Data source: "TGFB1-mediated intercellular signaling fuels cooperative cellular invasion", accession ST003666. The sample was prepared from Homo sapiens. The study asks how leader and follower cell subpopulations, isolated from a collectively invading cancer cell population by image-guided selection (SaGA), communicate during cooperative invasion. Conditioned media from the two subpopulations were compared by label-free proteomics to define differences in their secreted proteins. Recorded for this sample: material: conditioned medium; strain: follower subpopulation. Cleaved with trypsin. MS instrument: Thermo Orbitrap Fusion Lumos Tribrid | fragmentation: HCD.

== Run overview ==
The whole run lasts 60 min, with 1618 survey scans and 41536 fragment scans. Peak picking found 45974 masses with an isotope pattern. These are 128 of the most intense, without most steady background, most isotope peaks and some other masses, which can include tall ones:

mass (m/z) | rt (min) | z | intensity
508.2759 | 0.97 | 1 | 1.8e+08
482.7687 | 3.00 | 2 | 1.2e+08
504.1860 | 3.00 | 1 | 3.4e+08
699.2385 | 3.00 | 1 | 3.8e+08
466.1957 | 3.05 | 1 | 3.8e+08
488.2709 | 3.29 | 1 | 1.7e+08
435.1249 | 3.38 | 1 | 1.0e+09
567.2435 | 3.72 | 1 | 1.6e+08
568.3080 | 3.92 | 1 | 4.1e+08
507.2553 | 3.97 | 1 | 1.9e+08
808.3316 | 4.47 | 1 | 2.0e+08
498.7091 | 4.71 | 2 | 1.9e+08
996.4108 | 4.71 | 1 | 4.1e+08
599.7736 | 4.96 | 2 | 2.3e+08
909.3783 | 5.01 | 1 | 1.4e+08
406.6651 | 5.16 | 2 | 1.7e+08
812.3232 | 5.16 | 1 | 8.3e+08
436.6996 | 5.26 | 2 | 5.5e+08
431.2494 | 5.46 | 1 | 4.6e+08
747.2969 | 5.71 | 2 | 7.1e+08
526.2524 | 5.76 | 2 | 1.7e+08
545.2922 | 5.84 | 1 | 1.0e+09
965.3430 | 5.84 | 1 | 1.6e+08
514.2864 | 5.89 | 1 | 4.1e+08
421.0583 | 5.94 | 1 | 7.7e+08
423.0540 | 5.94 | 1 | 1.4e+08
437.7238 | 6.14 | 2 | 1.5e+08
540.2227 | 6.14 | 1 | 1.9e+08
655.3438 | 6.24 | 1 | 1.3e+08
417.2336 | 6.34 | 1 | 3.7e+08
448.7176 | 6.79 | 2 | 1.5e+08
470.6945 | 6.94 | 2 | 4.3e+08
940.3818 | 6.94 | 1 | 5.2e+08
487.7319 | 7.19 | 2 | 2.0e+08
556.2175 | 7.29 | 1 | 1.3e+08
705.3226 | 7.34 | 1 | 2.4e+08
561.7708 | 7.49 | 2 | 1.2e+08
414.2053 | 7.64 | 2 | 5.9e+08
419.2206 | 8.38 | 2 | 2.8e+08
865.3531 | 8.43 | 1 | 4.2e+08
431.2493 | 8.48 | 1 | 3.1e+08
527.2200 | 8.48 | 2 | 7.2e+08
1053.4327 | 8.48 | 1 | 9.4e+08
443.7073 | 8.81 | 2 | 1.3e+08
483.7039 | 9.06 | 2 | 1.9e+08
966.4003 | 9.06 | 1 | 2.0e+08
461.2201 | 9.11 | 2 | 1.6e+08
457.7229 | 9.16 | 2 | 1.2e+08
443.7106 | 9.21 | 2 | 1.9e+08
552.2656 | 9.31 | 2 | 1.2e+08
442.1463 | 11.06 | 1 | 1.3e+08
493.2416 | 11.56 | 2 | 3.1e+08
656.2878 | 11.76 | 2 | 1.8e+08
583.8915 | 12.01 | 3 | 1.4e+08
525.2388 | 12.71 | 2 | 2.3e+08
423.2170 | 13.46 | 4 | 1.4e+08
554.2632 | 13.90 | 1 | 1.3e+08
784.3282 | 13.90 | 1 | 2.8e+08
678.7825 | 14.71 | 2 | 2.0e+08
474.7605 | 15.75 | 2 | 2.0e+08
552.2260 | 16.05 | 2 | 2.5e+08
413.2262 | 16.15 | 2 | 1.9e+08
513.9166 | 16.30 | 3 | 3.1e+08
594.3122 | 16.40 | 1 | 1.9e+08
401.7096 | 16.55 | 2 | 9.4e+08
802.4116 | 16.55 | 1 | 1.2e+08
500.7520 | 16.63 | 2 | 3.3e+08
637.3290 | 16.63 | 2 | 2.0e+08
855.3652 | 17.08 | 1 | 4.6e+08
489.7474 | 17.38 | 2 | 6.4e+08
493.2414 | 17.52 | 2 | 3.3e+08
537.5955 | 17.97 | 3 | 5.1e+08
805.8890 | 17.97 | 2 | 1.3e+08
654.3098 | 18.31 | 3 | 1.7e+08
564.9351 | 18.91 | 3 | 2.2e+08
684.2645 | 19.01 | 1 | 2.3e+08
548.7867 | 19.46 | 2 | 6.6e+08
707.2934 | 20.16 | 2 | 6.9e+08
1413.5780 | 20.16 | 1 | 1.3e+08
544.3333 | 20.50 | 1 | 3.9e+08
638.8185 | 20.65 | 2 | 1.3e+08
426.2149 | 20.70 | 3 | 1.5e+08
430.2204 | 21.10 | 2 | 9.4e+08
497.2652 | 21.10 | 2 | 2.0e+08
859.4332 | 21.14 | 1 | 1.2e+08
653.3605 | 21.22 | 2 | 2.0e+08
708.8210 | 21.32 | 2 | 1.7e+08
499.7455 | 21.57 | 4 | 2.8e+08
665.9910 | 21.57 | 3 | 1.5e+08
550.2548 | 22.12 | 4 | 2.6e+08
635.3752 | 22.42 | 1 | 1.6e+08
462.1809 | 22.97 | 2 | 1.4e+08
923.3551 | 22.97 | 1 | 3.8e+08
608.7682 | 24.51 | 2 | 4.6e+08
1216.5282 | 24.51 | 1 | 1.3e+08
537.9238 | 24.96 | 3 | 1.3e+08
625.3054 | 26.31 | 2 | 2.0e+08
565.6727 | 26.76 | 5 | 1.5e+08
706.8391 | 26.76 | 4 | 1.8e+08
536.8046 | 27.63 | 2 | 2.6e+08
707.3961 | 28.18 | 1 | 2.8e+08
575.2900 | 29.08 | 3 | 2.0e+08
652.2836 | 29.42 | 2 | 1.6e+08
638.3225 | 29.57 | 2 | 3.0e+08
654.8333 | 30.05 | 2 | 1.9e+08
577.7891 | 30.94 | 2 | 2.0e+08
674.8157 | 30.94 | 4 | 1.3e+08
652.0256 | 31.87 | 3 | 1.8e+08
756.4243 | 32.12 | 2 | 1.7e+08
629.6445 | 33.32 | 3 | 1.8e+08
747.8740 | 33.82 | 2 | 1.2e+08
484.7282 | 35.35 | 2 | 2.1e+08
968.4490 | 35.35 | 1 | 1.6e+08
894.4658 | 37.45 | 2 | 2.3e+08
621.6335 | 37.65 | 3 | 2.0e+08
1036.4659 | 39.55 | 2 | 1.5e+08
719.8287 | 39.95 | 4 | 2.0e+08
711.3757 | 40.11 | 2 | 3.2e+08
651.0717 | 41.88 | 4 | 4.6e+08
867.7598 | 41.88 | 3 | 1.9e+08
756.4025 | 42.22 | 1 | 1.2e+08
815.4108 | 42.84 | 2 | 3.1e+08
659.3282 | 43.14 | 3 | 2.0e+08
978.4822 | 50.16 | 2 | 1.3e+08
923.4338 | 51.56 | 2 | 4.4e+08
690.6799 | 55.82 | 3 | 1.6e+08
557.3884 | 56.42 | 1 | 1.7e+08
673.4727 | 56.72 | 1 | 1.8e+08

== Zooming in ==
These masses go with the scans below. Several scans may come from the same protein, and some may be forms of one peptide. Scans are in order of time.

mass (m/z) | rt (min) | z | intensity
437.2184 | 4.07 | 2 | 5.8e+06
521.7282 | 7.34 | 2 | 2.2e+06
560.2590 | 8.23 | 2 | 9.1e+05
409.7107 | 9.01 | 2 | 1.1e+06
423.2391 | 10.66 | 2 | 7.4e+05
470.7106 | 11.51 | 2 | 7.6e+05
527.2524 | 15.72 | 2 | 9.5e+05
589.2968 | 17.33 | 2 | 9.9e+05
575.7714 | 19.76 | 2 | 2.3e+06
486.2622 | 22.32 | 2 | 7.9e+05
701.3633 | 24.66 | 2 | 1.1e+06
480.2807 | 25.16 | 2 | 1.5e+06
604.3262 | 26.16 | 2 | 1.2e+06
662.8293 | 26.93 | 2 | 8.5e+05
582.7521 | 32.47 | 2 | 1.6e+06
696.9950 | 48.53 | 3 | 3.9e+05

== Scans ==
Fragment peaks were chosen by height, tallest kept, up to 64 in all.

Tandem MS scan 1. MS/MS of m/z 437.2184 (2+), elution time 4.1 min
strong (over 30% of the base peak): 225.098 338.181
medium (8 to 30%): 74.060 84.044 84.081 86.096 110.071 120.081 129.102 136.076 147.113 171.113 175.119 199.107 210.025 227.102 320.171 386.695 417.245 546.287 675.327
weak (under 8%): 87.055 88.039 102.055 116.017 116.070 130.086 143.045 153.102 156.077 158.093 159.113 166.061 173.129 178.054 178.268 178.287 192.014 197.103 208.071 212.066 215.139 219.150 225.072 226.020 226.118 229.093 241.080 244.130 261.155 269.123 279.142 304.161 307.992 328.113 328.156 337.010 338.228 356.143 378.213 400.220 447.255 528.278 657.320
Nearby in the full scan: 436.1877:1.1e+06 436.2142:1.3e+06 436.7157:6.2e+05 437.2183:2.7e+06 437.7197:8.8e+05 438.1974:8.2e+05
What each peak is: y1 +R at 175.119; y2 +E at 304.161; y3 +I at 417.245; y4 +E at 546.287; y5 +E at 675.327; y6(2+) +P at 386.695; b2 +TP at 199.107; y1-NH3 at 158.093; y3-NH3 at 400.220; y4-H2O at 528.278; y5-H2O at 657.320; a1 at 74.060; a2 at 171.113; int. PEE at 356.143; imm E-H2O at 84.044; imm L/I at 86.096; imm E at 102.055
Rank 1: TPEEIER (90%); TPEELER (5%)
Mass alone cannot separate the I and L versions.
From: Endoplasmic reticulum chaperone BiP (HSPA5, P11021) (or a close relative)

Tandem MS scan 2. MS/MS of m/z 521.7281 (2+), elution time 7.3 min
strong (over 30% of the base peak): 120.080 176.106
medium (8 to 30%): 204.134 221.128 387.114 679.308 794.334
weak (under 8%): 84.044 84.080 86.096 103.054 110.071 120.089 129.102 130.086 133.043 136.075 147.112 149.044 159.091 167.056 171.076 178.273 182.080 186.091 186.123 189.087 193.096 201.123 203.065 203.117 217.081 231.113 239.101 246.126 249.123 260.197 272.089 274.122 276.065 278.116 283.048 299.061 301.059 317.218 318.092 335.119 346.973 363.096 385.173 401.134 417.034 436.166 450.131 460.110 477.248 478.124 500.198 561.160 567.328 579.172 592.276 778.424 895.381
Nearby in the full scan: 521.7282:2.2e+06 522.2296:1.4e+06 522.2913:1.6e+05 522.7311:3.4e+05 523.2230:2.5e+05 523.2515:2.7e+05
What each peak is: y1 +K at 147.112; y2 +G at 204.134; y3 +I at 317.218; y4 +C(cam) at 477.248; y5 +D at 592.276; y6 +S at 679.308; y7 +D at 794.334; y8 +T at 895.381; b2 +FT at 249.123; y1-H2O at 129.102; y1-NH3 at 130.086; y2-H2O at 186.123; b2-H2O at 231.113; a2 at 221.128; int. TD-CO at 189.087; int. DS at 203.065; int. TD at 217.081; int. C(cam)I-CO at 246.126; int. C(cam)I at 274.122; int. DC(cam) at 276.065; int. DSD at 318.092; int. SDC(cam) at 363.096; int. DSDC(cam) at 478.124; imm K-NH3 at 84.080; imm L/I at 86.096; imm F at 120.080; imm C(cam) at 133.043
Rank 1: FTDSDC(cam)IGK (99%)
From: Tryptophan--tRNA ligase, cytoplasmic (WARS1, P23381)

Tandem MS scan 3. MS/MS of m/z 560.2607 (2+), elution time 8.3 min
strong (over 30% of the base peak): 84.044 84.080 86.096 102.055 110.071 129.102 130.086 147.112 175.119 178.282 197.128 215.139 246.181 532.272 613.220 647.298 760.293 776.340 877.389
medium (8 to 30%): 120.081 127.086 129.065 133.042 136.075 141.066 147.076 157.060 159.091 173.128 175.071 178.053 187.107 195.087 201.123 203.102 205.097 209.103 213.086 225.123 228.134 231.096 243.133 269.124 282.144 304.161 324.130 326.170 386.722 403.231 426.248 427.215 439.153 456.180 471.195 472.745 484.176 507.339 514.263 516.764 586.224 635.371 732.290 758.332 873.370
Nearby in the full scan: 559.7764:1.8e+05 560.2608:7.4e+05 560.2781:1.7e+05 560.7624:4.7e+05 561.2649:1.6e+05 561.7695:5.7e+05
What each peak is: y1 +R at 175.119; y2 +E at 304.161; y3 +V at 403.231; y4 +E at 532.272; y5 +D at 647.298; y6 +E at 776.340; y7 +T at 877.389; b2 +EL at 243.133; y4-H2O at 514.263; y6-H2O at 758.332; b2-H2O at 225.123; b3-H2O at 326.170; a1 at 102.055; a2 at 215.139; imm E-H2O at 84.044; imm L/I at 86.096
Rank 1: ELTEDEVER (99%)
From: Small ribosomal subunit protein uS13 (RPS18, P62269)

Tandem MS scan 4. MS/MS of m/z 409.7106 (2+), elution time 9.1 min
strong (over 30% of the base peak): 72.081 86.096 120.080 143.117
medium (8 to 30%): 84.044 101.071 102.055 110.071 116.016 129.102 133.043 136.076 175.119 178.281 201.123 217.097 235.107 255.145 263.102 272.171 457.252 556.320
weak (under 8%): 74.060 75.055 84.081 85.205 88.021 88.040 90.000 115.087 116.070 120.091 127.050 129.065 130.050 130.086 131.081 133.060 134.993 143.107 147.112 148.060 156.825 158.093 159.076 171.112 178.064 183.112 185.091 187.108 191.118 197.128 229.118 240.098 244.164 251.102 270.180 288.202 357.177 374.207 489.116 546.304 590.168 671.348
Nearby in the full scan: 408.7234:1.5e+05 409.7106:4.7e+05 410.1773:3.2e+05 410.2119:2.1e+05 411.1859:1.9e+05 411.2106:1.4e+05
What each peak is: y1 +R at 175.119; y2 +P at 272.171; y4 +GQ at 457.252; y5 +V at 556.320; y6 +D at 671.348; b2 +FD at 263.102; y1-NH3 at 158.093; y2-NH3 at 255.145; a2 at 235.107; imm V at 72.081; imm Q-NH3 at 84.044; imm D at 88.040; imm Q at 101.071; imm F at 120.080
Rank 1: FDVGQPR (95%)
From: Cation-independent mannose-6-phosphate receptor (IGF2R, P11717)

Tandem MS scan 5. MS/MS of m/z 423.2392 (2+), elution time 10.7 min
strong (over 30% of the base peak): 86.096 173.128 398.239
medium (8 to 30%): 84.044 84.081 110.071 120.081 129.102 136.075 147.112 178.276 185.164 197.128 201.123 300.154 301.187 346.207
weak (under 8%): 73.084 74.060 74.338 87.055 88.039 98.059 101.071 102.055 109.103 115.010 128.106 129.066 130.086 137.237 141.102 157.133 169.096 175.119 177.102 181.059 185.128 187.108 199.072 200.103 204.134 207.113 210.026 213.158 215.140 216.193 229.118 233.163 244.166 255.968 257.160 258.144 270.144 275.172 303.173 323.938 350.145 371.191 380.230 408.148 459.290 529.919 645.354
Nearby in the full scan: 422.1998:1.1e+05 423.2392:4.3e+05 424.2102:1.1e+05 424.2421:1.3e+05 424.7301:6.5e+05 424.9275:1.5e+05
What each peak is: y1 +K at 147.112; y2 +Q at 275.172; y3 +A at 346.207; y4 +I at 459.290; y6 +AD at 645.354; b2 +SL at 201.123; y1-H2O at 129.102; y1-NH3 at 130.086; y2-H2O at 257.160; y2-NH3 at 258.144; a2 at 173.128; a3 at 244.166; int. LAD at 300.154; int. ADIA at 371.191; imm Q-NH3 at 84.044; imm K-NH3 at 84.081; imm L/I at 86.096; imm D at 88.039; imm Q at 101.071
Rank 1: SLADIAQK (70%); something unlisted (30%)
From: 26S proteasome non-ATPase regulatory subunit 3 (PSMD3, O43242), if the peptide is right

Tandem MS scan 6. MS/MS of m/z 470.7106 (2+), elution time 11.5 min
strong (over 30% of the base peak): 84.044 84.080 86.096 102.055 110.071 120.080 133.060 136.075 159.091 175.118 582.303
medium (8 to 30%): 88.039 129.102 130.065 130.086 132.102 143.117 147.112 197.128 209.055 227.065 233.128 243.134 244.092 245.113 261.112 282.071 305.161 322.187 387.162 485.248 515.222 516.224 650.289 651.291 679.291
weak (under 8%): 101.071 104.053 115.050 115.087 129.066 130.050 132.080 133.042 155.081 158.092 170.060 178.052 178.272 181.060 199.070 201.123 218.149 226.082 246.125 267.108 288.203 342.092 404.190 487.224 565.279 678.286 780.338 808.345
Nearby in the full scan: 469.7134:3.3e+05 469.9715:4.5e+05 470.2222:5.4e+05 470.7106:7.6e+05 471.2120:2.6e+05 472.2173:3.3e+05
What each peak is: y1 +R at 175.118; y2 +F at 322.187; y3 +Y at 485.248; y4 +P at 582.303; b2 +DQ at 244.092; y1-NH3 at 158.092; y2-NH3 at 305.161; y4-NH3 at 565.279; y6-H2O(2+) at 404.190; b2-H2O at 226.082; b2-NH3 at 227.065; b3-NH3 at 342.092; a1 at 88.039; imm Q-NH3 at 84.044; imm Q at 101.071; imm F at 120.080; imm Y at 136.075
Rank 1: DQDPYFR (98%)
From: Tryptophan--tRNA ligase, cytoplasmic (WARS1, P23381)

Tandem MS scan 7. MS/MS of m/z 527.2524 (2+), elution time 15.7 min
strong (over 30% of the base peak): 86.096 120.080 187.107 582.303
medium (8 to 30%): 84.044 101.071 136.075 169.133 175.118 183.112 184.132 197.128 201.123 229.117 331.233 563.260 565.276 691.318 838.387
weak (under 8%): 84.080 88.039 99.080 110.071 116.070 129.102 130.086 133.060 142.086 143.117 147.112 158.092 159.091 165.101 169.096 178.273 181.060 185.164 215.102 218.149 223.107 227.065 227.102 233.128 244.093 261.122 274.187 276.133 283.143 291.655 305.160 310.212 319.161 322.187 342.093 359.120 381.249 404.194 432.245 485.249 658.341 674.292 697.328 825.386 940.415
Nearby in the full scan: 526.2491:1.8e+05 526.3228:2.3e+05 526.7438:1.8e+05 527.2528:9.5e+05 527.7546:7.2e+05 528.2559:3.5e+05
Relative to scan 6, the neutral mass is about 113.08 Da heavier. Shared peaks include scan 6's y1, y2, y3 and y4.
What each peak is: y1 +R at 175.118; y2 +F at 322.187; y3 +Y at 485.249; y4 +P at 582.303; y4(2+) at 291.655; y5 +D at 697.328; y6 +Q at 825.386; y7 +D at 940.415; b2 +ID at 229.117; y1-NH3 at 158.092; y2-NH3 at 305.160; y4-NH3 at 565.276; y4-NH3(2+) at 283.143; y6-H2O(2+) at 404.194; a2 at 201.123; int. PY-CO at 233.128; int. DQ at 244.093; int. PY at 261.122; int. DQD at 359.120; imm Q-NH3 at 84.044; imm L/I at 86.096; imm D at 88.039; imm Q at 101.071; imm F at 120.080; imm Y at 136.075
Rank 1: IDQDPYFR (99%)
From: Tryptophan--tRNA ligase, cytoplasmic (WARS1, P23381)

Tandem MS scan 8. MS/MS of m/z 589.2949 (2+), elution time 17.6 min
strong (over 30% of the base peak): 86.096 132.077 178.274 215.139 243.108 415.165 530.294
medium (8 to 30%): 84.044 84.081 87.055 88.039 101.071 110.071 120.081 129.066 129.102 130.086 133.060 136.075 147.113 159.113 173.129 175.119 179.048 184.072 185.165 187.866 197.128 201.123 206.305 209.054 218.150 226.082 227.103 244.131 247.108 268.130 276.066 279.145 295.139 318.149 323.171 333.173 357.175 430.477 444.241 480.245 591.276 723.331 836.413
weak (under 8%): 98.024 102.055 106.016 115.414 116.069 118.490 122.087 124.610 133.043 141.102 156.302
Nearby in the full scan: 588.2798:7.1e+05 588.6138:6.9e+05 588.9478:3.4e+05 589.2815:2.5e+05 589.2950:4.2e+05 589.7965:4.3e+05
What each peak is: y1 +K at 147.113; y3 +GE at 333.173; y4 +F at 480.245; y6 +DQ at 723.331; y7 +L at 836.413; b2 +NQ at 243.108; y1-H2O at 129.102; y1-NH3 at 130.086; y5-NH3 at 591.276; b2-NH3 at 226.082; a1 at 87.055; int. LDQ at 357.175; imm E-H2O at 84.044; imm K-NH3 at 84.081; imm L/I at 86.096; imm D at 88.039; imm Q at 101.071; imm E at 102.055; imm F at 120.081
Rank 1: NQVLDQFGEK (99%)
From: 26S proteasome non-ATPase regulatory subunit 3 (PSMD3, O43242)

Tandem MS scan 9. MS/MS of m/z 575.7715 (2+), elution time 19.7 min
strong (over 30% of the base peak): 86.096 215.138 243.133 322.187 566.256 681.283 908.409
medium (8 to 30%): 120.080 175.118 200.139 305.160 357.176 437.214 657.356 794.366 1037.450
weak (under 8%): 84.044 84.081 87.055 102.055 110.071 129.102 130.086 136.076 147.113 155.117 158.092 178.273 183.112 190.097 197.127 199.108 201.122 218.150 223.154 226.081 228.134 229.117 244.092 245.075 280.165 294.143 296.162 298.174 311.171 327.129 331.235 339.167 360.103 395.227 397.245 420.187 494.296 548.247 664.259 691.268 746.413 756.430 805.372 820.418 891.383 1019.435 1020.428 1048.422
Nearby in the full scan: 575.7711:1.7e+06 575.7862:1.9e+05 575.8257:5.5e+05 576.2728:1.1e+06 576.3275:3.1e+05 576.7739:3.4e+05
What each peak is: y1 +R at 175.118; y2 +F at 322.187; y3 +D at 437.214; y4 +E at 566.256; y5 +D at 681.283; y6 +I at 794.366; y7 +N at 908.409; y8 +E at 1037.450; b2 +IE at 243.133; b3 +N at 357.176; y1-NH3 at 158.092; y2-NH3 at 305.160; y3-NH3 at 420.187; y4-H2O at 548.247; y5-NH3 at 664.259; y7-NH3 at 891.383; y8-H2O at 1019.435; y8-NH3 at 1020.428; b3-H2O at 339.167; a2 at 215.138; int. NI-CO at 200.139; int. ID-CO at 201.122; int. EN-H2O at 226.081; int. NI at 228.134; int. ID at 229.117; int. EN at 244.092; int. DE at 245.075; int. DED at 360.103; imm E-H2O at 84.044; imm L/I at 86.096; imm N at 87.055; imm E at 102.055; imm F at 120.080
Rank 1: IENIDEDFR (99%)
From: Alpha-actinin-4 (ACTN4, O43707)

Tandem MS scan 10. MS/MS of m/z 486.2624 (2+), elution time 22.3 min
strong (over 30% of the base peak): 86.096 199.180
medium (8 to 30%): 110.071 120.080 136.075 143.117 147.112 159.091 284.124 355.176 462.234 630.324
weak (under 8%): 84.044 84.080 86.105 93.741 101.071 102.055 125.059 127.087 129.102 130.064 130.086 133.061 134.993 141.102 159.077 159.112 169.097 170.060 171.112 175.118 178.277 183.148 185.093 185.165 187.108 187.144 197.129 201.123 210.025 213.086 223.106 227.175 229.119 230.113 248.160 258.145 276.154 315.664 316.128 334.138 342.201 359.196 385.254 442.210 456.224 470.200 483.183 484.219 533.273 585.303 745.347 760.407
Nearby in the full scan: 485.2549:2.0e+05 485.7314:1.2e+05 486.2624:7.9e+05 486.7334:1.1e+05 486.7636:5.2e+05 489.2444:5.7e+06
What each peak is: y1 +K at 147.112; y2 +E at 276.154; y3 +W at 462.234; y4 +A at 533.273; y5 +P at 630.324; y5(2+) at 315.664; y6 +D at 745.347; b2 +LL at 227.175; b3 +D at 342.201; y1-H2O at 129.102; y1-NH3 at 130.086; y2-H2O at 258.145; a2 at 199.180; int. PA-CO at 141.102; int. PA at 169.097; int. DP-CO at 185.093; int. LD-CO at 201.123; int. DP at 213.086; int. LD at 229.119; int. DPA at 284.124; int. WE at 316.128; int. PAW at 355.176; int. DPAW at 470.200; int. PAWE at 484.219; imm E-H2O at 84.044; imm K-NH3 at 84.080; imm L/I at 86.096; imm E at 102.055; imm W at 159.091
Rank 1: LLDPAWEK (99%)
From: Alpha-actinin-4 (ACTN4, O43707) (or a close relative)

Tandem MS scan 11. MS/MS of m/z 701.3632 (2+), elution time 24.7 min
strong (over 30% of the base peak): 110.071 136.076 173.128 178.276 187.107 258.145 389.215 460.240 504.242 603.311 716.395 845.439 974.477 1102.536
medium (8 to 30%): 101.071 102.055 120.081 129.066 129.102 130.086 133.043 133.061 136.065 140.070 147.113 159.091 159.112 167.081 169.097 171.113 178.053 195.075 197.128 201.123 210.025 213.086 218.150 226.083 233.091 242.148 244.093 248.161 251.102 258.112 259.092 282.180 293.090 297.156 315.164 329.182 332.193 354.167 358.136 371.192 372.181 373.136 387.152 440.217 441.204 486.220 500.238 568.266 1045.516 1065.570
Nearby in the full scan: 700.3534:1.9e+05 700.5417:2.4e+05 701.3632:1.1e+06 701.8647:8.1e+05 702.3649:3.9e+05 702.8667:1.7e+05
What each peak is: y1 +K at 147.113; y2 +A at 218.150; y3 +N at 332.193; y4 +G at 389.215; y5 +D at 504.242; y6 +V at 603.311; y7 +I at 716.395; y8 +E at 845.439; y9 +E at 974.477; y10 +A at 1045.516; y11 +G at 1102.536; b2 +VS at 187.107; y1-H2O at 129.102; y1-NH3 at 130.086; y2-NH3 at 201.123; y3-NH3 at 315.164; b2-H2O at 169.097; b3-H2O at 282.180; a2 at 159.112; int. GA-CO at 101.071; int. GA at 129.066; int. IG at 171.113; int. IGA at 242.148; int. SIG at 258.145; int. EE at 259.092; int. SIGA at 329.182; int. DGNA at 358.136; int. IGAE at 371.192; int. GAEE at 387.152; imm E at 102.055
Rank 1: VSIGAEEIVDGNAK (99%)
From: Alpha-actinin-4 (ACTN4, O43707)

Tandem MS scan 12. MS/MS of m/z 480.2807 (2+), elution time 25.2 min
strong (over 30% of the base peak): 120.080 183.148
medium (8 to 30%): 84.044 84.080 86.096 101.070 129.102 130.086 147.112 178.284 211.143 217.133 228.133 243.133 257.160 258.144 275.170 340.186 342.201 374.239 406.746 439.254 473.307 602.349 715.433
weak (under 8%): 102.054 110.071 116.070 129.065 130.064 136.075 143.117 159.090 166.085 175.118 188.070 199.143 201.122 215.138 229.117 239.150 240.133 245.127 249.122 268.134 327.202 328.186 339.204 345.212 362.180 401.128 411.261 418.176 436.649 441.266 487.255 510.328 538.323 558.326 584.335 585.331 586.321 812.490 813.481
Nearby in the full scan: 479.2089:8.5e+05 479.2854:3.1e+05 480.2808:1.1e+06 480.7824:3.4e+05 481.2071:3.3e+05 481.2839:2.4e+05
What each peak is: y1 +K at 147.112; y2 +Q at 275.170; y3 +V at 374.239; y4 +V at 473.307; y5 +E at 602.349; y6 +L at 715.433; y7 +P at 812.490; y7(2+) at 406.746; b2 +FP at 245.127; b4 +LE at 487.255; b5 +V at 586.321; y1-H2O at 129.102; y1-NH3 at 130.086; y2-H2O at 257.160; y2-NH3 at 258.144; y5-H2O at 584.335; a2 at 217.133; a5 at 558.326; int. PL-CO at 183.148; int. VV at 199.143; int. EV-CO at 201.122; int. PL at 211.143; int. LE-CO at 215.138; int. VQ at 228.133; int. EV at 229.117; int. LE at 243.133; int. VVQ at 327.202; int. EVV at 328.186; int. PLE at 340.186; int. LEV at 342.201; int. PLEV at 439.254; int. LEVV at 441.266; int. PLEVV at 538.323; imm E-H2O at 84.044; imm K-NH3 at 84.080; imm L/I at 86.096; imm Q at 101.070; imm E at 102.054; imm F at 120.080
Rank 1: FPLEVVQK (99%)
From: Interleukin-1 receptor accessory protein (IL1RAP, Q9NPH3)

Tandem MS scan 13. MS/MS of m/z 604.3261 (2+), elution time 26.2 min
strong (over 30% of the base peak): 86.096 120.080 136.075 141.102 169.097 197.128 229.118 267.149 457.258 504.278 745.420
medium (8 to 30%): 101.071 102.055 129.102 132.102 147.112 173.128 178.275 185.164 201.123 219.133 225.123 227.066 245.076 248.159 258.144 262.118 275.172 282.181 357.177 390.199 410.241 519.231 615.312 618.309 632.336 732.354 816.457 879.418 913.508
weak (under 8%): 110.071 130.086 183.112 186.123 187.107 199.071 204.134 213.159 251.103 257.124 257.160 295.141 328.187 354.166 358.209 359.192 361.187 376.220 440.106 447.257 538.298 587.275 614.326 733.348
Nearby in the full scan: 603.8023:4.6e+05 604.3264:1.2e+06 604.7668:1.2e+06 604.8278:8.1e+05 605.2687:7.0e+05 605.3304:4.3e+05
What each peak is: y1 +K at 147.112; y2 +T at 248.159; y3 +Q at 376.220; y4 +A at 447.257; y5 +G at 504.278; y6 +Q at 632.336; y7 +L at 745.420; y8 +A at 816.457; y9 +P at 913.508; y9(2+) at 457.258; b2 +FF at 295.141; y1-H2O at 129.102; y1-NH3 at 130.086; y3-H2O at 358.209; y3-NH3 at 359.192; y6-H2O at 614.326; y6-NH3 at 615.312; a2 at 267.149; int. PA-CO at 141.102; int. PA at 169.097; int. QGA at 257.124; int. PAL at 282.181; int. PALQ at 410.241; int. PALQGA at 538.298; imm L/I at 86.096; imm Q at 101.071; imm F at 120.080
Rank 1: FFPALQGAQTK (99%)
From: Tryptophan--tRNA ligase, cytoplasmic (WARS1, P23381)

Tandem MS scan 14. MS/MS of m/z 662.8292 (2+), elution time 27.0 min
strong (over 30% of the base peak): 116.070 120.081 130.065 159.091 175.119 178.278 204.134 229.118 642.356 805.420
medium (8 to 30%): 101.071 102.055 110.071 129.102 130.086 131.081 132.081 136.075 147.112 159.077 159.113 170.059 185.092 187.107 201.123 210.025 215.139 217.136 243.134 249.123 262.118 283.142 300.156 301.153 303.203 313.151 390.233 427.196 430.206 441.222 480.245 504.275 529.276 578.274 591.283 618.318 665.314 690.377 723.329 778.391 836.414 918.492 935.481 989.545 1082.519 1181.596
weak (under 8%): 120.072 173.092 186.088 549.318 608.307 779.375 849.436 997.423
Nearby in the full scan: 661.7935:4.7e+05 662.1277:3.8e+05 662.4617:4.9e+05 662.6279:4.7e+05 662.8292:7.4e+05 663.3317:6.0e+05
Relative to scan 8, this peptide measures about 147.07 Da heavier. The peaks in common include scan 8's y1, y4, y6 and y7.
What each peak is: y1 +K at 147.112; y4 +FGE at 480.245; y5 +Q at 608.307; y6 +D at 723.329; y7 +L at 836.414; y8 +V at 935.481; b2 +FN at 262.118; y1-H2O at 129.102; y1-NH3 at 130.086; imm Q at 101.071; imm E at 102.055; imm F at 120.081
Rank 1: FNQVLDQFGEK (98%)
From: 26S proteasome non-ATPase regulatory subunit 3 (PSMD3, O43242)

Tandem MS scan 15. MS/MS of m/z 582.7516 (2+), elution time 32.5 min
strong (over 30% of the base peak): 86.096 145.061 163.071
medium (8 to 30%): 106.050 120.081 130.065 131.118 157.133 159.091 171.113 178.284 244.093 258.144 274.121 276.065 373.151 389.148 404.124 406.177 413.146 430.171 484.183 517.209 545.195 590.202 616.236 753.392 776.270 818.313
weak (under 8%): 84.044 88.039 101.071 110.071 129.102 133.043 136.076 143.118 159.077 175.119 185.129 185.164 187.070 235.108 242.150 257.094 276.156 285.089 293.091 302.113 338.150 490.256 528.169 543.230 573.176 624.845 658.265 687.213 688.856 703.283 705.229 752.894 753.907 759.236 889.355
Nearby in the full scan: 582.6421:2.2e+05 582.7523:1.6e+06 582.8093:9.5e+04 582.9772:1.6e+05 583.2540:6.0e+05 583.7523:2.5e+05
What each peak is: y1 +S at 106.050; y2 +G at 163.071; y3 +L at 276.156; b2 +IC(cam) at 274.121; b3 +D at 389.148; b4 +Q at 517.209; b5 +W at 703.283; b6 +D at 818.313; b7 +A at 889.355; y1-H2O at 88.039; y2-H2O at 145.061; y3-H2O at 258.144; int. LG-CO at 143.118; int. AL-CO at 157.133; int. DA-CO at 159.077; int. LG at 171.113; int. AL at 185.129; int. DA at 187.070; int. ALG at 242.150; int. DQ at 244.093; int. C(cam)D at 276.065; int. WD at 302.113; int. WDA at 373.151; int. C(cam)DQ at 404.124; int. DQW at 430.171; int. DQWD at 545.195; int. C(cam)DQW at 590.202; imm Q-NH3 at 84.044; imm L/I at 86.096; imm Q at 101.071; imm C(cam) at 133.043; imm W at 159.091
Rank 1: IC(cam)DQWDALGS (99%)
From: Alpha-actinin-4 (ACTN4, O43707)

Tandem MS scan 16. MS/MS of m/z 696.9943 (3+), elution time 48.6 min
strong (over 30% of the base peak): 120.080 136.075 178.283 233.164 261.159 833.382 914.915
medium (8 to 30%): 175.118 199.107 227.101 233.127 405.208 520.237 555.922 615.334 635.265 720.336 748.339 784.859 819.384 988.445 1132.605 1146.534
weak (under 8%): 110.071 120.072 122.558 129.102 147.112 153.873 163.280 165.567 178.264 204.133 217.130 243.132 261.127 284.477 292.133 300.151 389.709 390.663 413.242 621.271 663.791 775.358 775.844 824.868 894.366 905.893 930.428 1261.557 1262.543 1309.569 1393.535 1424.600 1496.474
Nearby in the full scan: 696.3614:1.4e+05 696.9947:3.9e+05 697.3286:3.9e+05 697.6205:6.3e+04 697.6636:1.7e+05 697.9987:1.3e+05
What each peak is: y1 +R at 175.118; y3 +TE at 405.208; y4 +D at 520.237; y5 +D at 635.265; y6 +L at 748.339; y7 +A at 819.384; y11(2+) at 663.791; y12(2+) +I at 720.336; y13(2+) +E at 784.859; y14(2+) +P at 833.382; y14(3+) at 555.922; y15(2+) +Y at 914.915; y16(2+) +F at 988.445; b2 +IF at 261.159; y8-NH3 at 930.428; y11-NH3 at 1309.569; y13-H2O(2+) at 775.844; y14-NH3(2+) at 824.868; a2 at 233.164; int. PE-CO at 199.107; int. PE at 227.101; int. EI at 243.132; imm F at 120.080; imm Y at 136.075
Rank 1: IFYPEIEEVQALDDTER with a sodium ion in place of a proton (+21.982 Da) (unlocalised) (90%)
From: Deoxyuridine 5'-triphosphate nucleotidohydrolase, mitochondrial (DUT, P33316)

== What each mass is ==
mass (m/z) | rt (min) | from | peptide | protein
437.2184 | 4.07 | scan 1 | TPEEIER | HSPA5 (or a close relative)
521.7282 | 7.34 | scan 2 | FTDSDC(cam)IGK | WARS1
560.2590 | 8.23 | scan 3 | ELTEDEVER | RPS18
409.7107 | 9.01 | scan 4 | FDVGQPR | IGF2R
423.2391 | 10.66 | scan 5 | SLADIAQK (uncertain) | PSMD3, if the peptide is right
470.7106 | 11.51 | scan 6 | DQDPYFR | WARS1
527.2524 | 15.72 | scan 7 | IDQDPYFR | WARS1
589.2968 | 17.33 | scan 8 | NQVLDQFGEK | PSMD3
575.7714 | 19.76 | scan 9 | IENIDEDFR | ACTN4
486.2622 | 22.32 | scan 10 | LLDPAWEK | ACTN4 (or a close relative)
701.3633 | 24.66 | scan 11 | VSIGAEEIVDGNAK | ACTN4
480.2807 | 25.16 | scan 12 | FPLEVVQK | IL1RAP
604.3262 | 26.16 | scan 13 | FFPALQGAQTK | WARS1
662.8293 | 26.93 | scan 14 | FNQVLDQFGEK | PSMD3
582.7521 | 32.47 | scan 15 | IC(cam)DQWDALGS | ACTN4
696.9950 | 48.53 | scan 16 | IFYPEIEEVQALDDTER, carrying a sodium ion in place of a proton (+21.982 Da) at an undetermined site | DUT

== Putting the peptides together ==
- Scans 2, 6, 7 and 13: 4 peptides of Tryptophan--tRNA ligase, cytoplasmic (WARS1, P23381). These scans cover residues 269-277, 311-318 and 339-349 of its 471 residues.
- Scans 8 and 14: 2 peptides of 26S proteasome non-ATPase regulatory subunit 3 (PSMD3, O43242). These scans cover residues 375-385 of its 534 residues. Scan 5 may belong here too.
- Scans 9, 10, 11 and 15: 4 peptides of Alpha-actinin-4 (ACTN4, O43707). These scans cover residues 43-50, 71-79, 127-140 and 498-507 of its 911 residues. 1 of the peptides could also come from a close relative.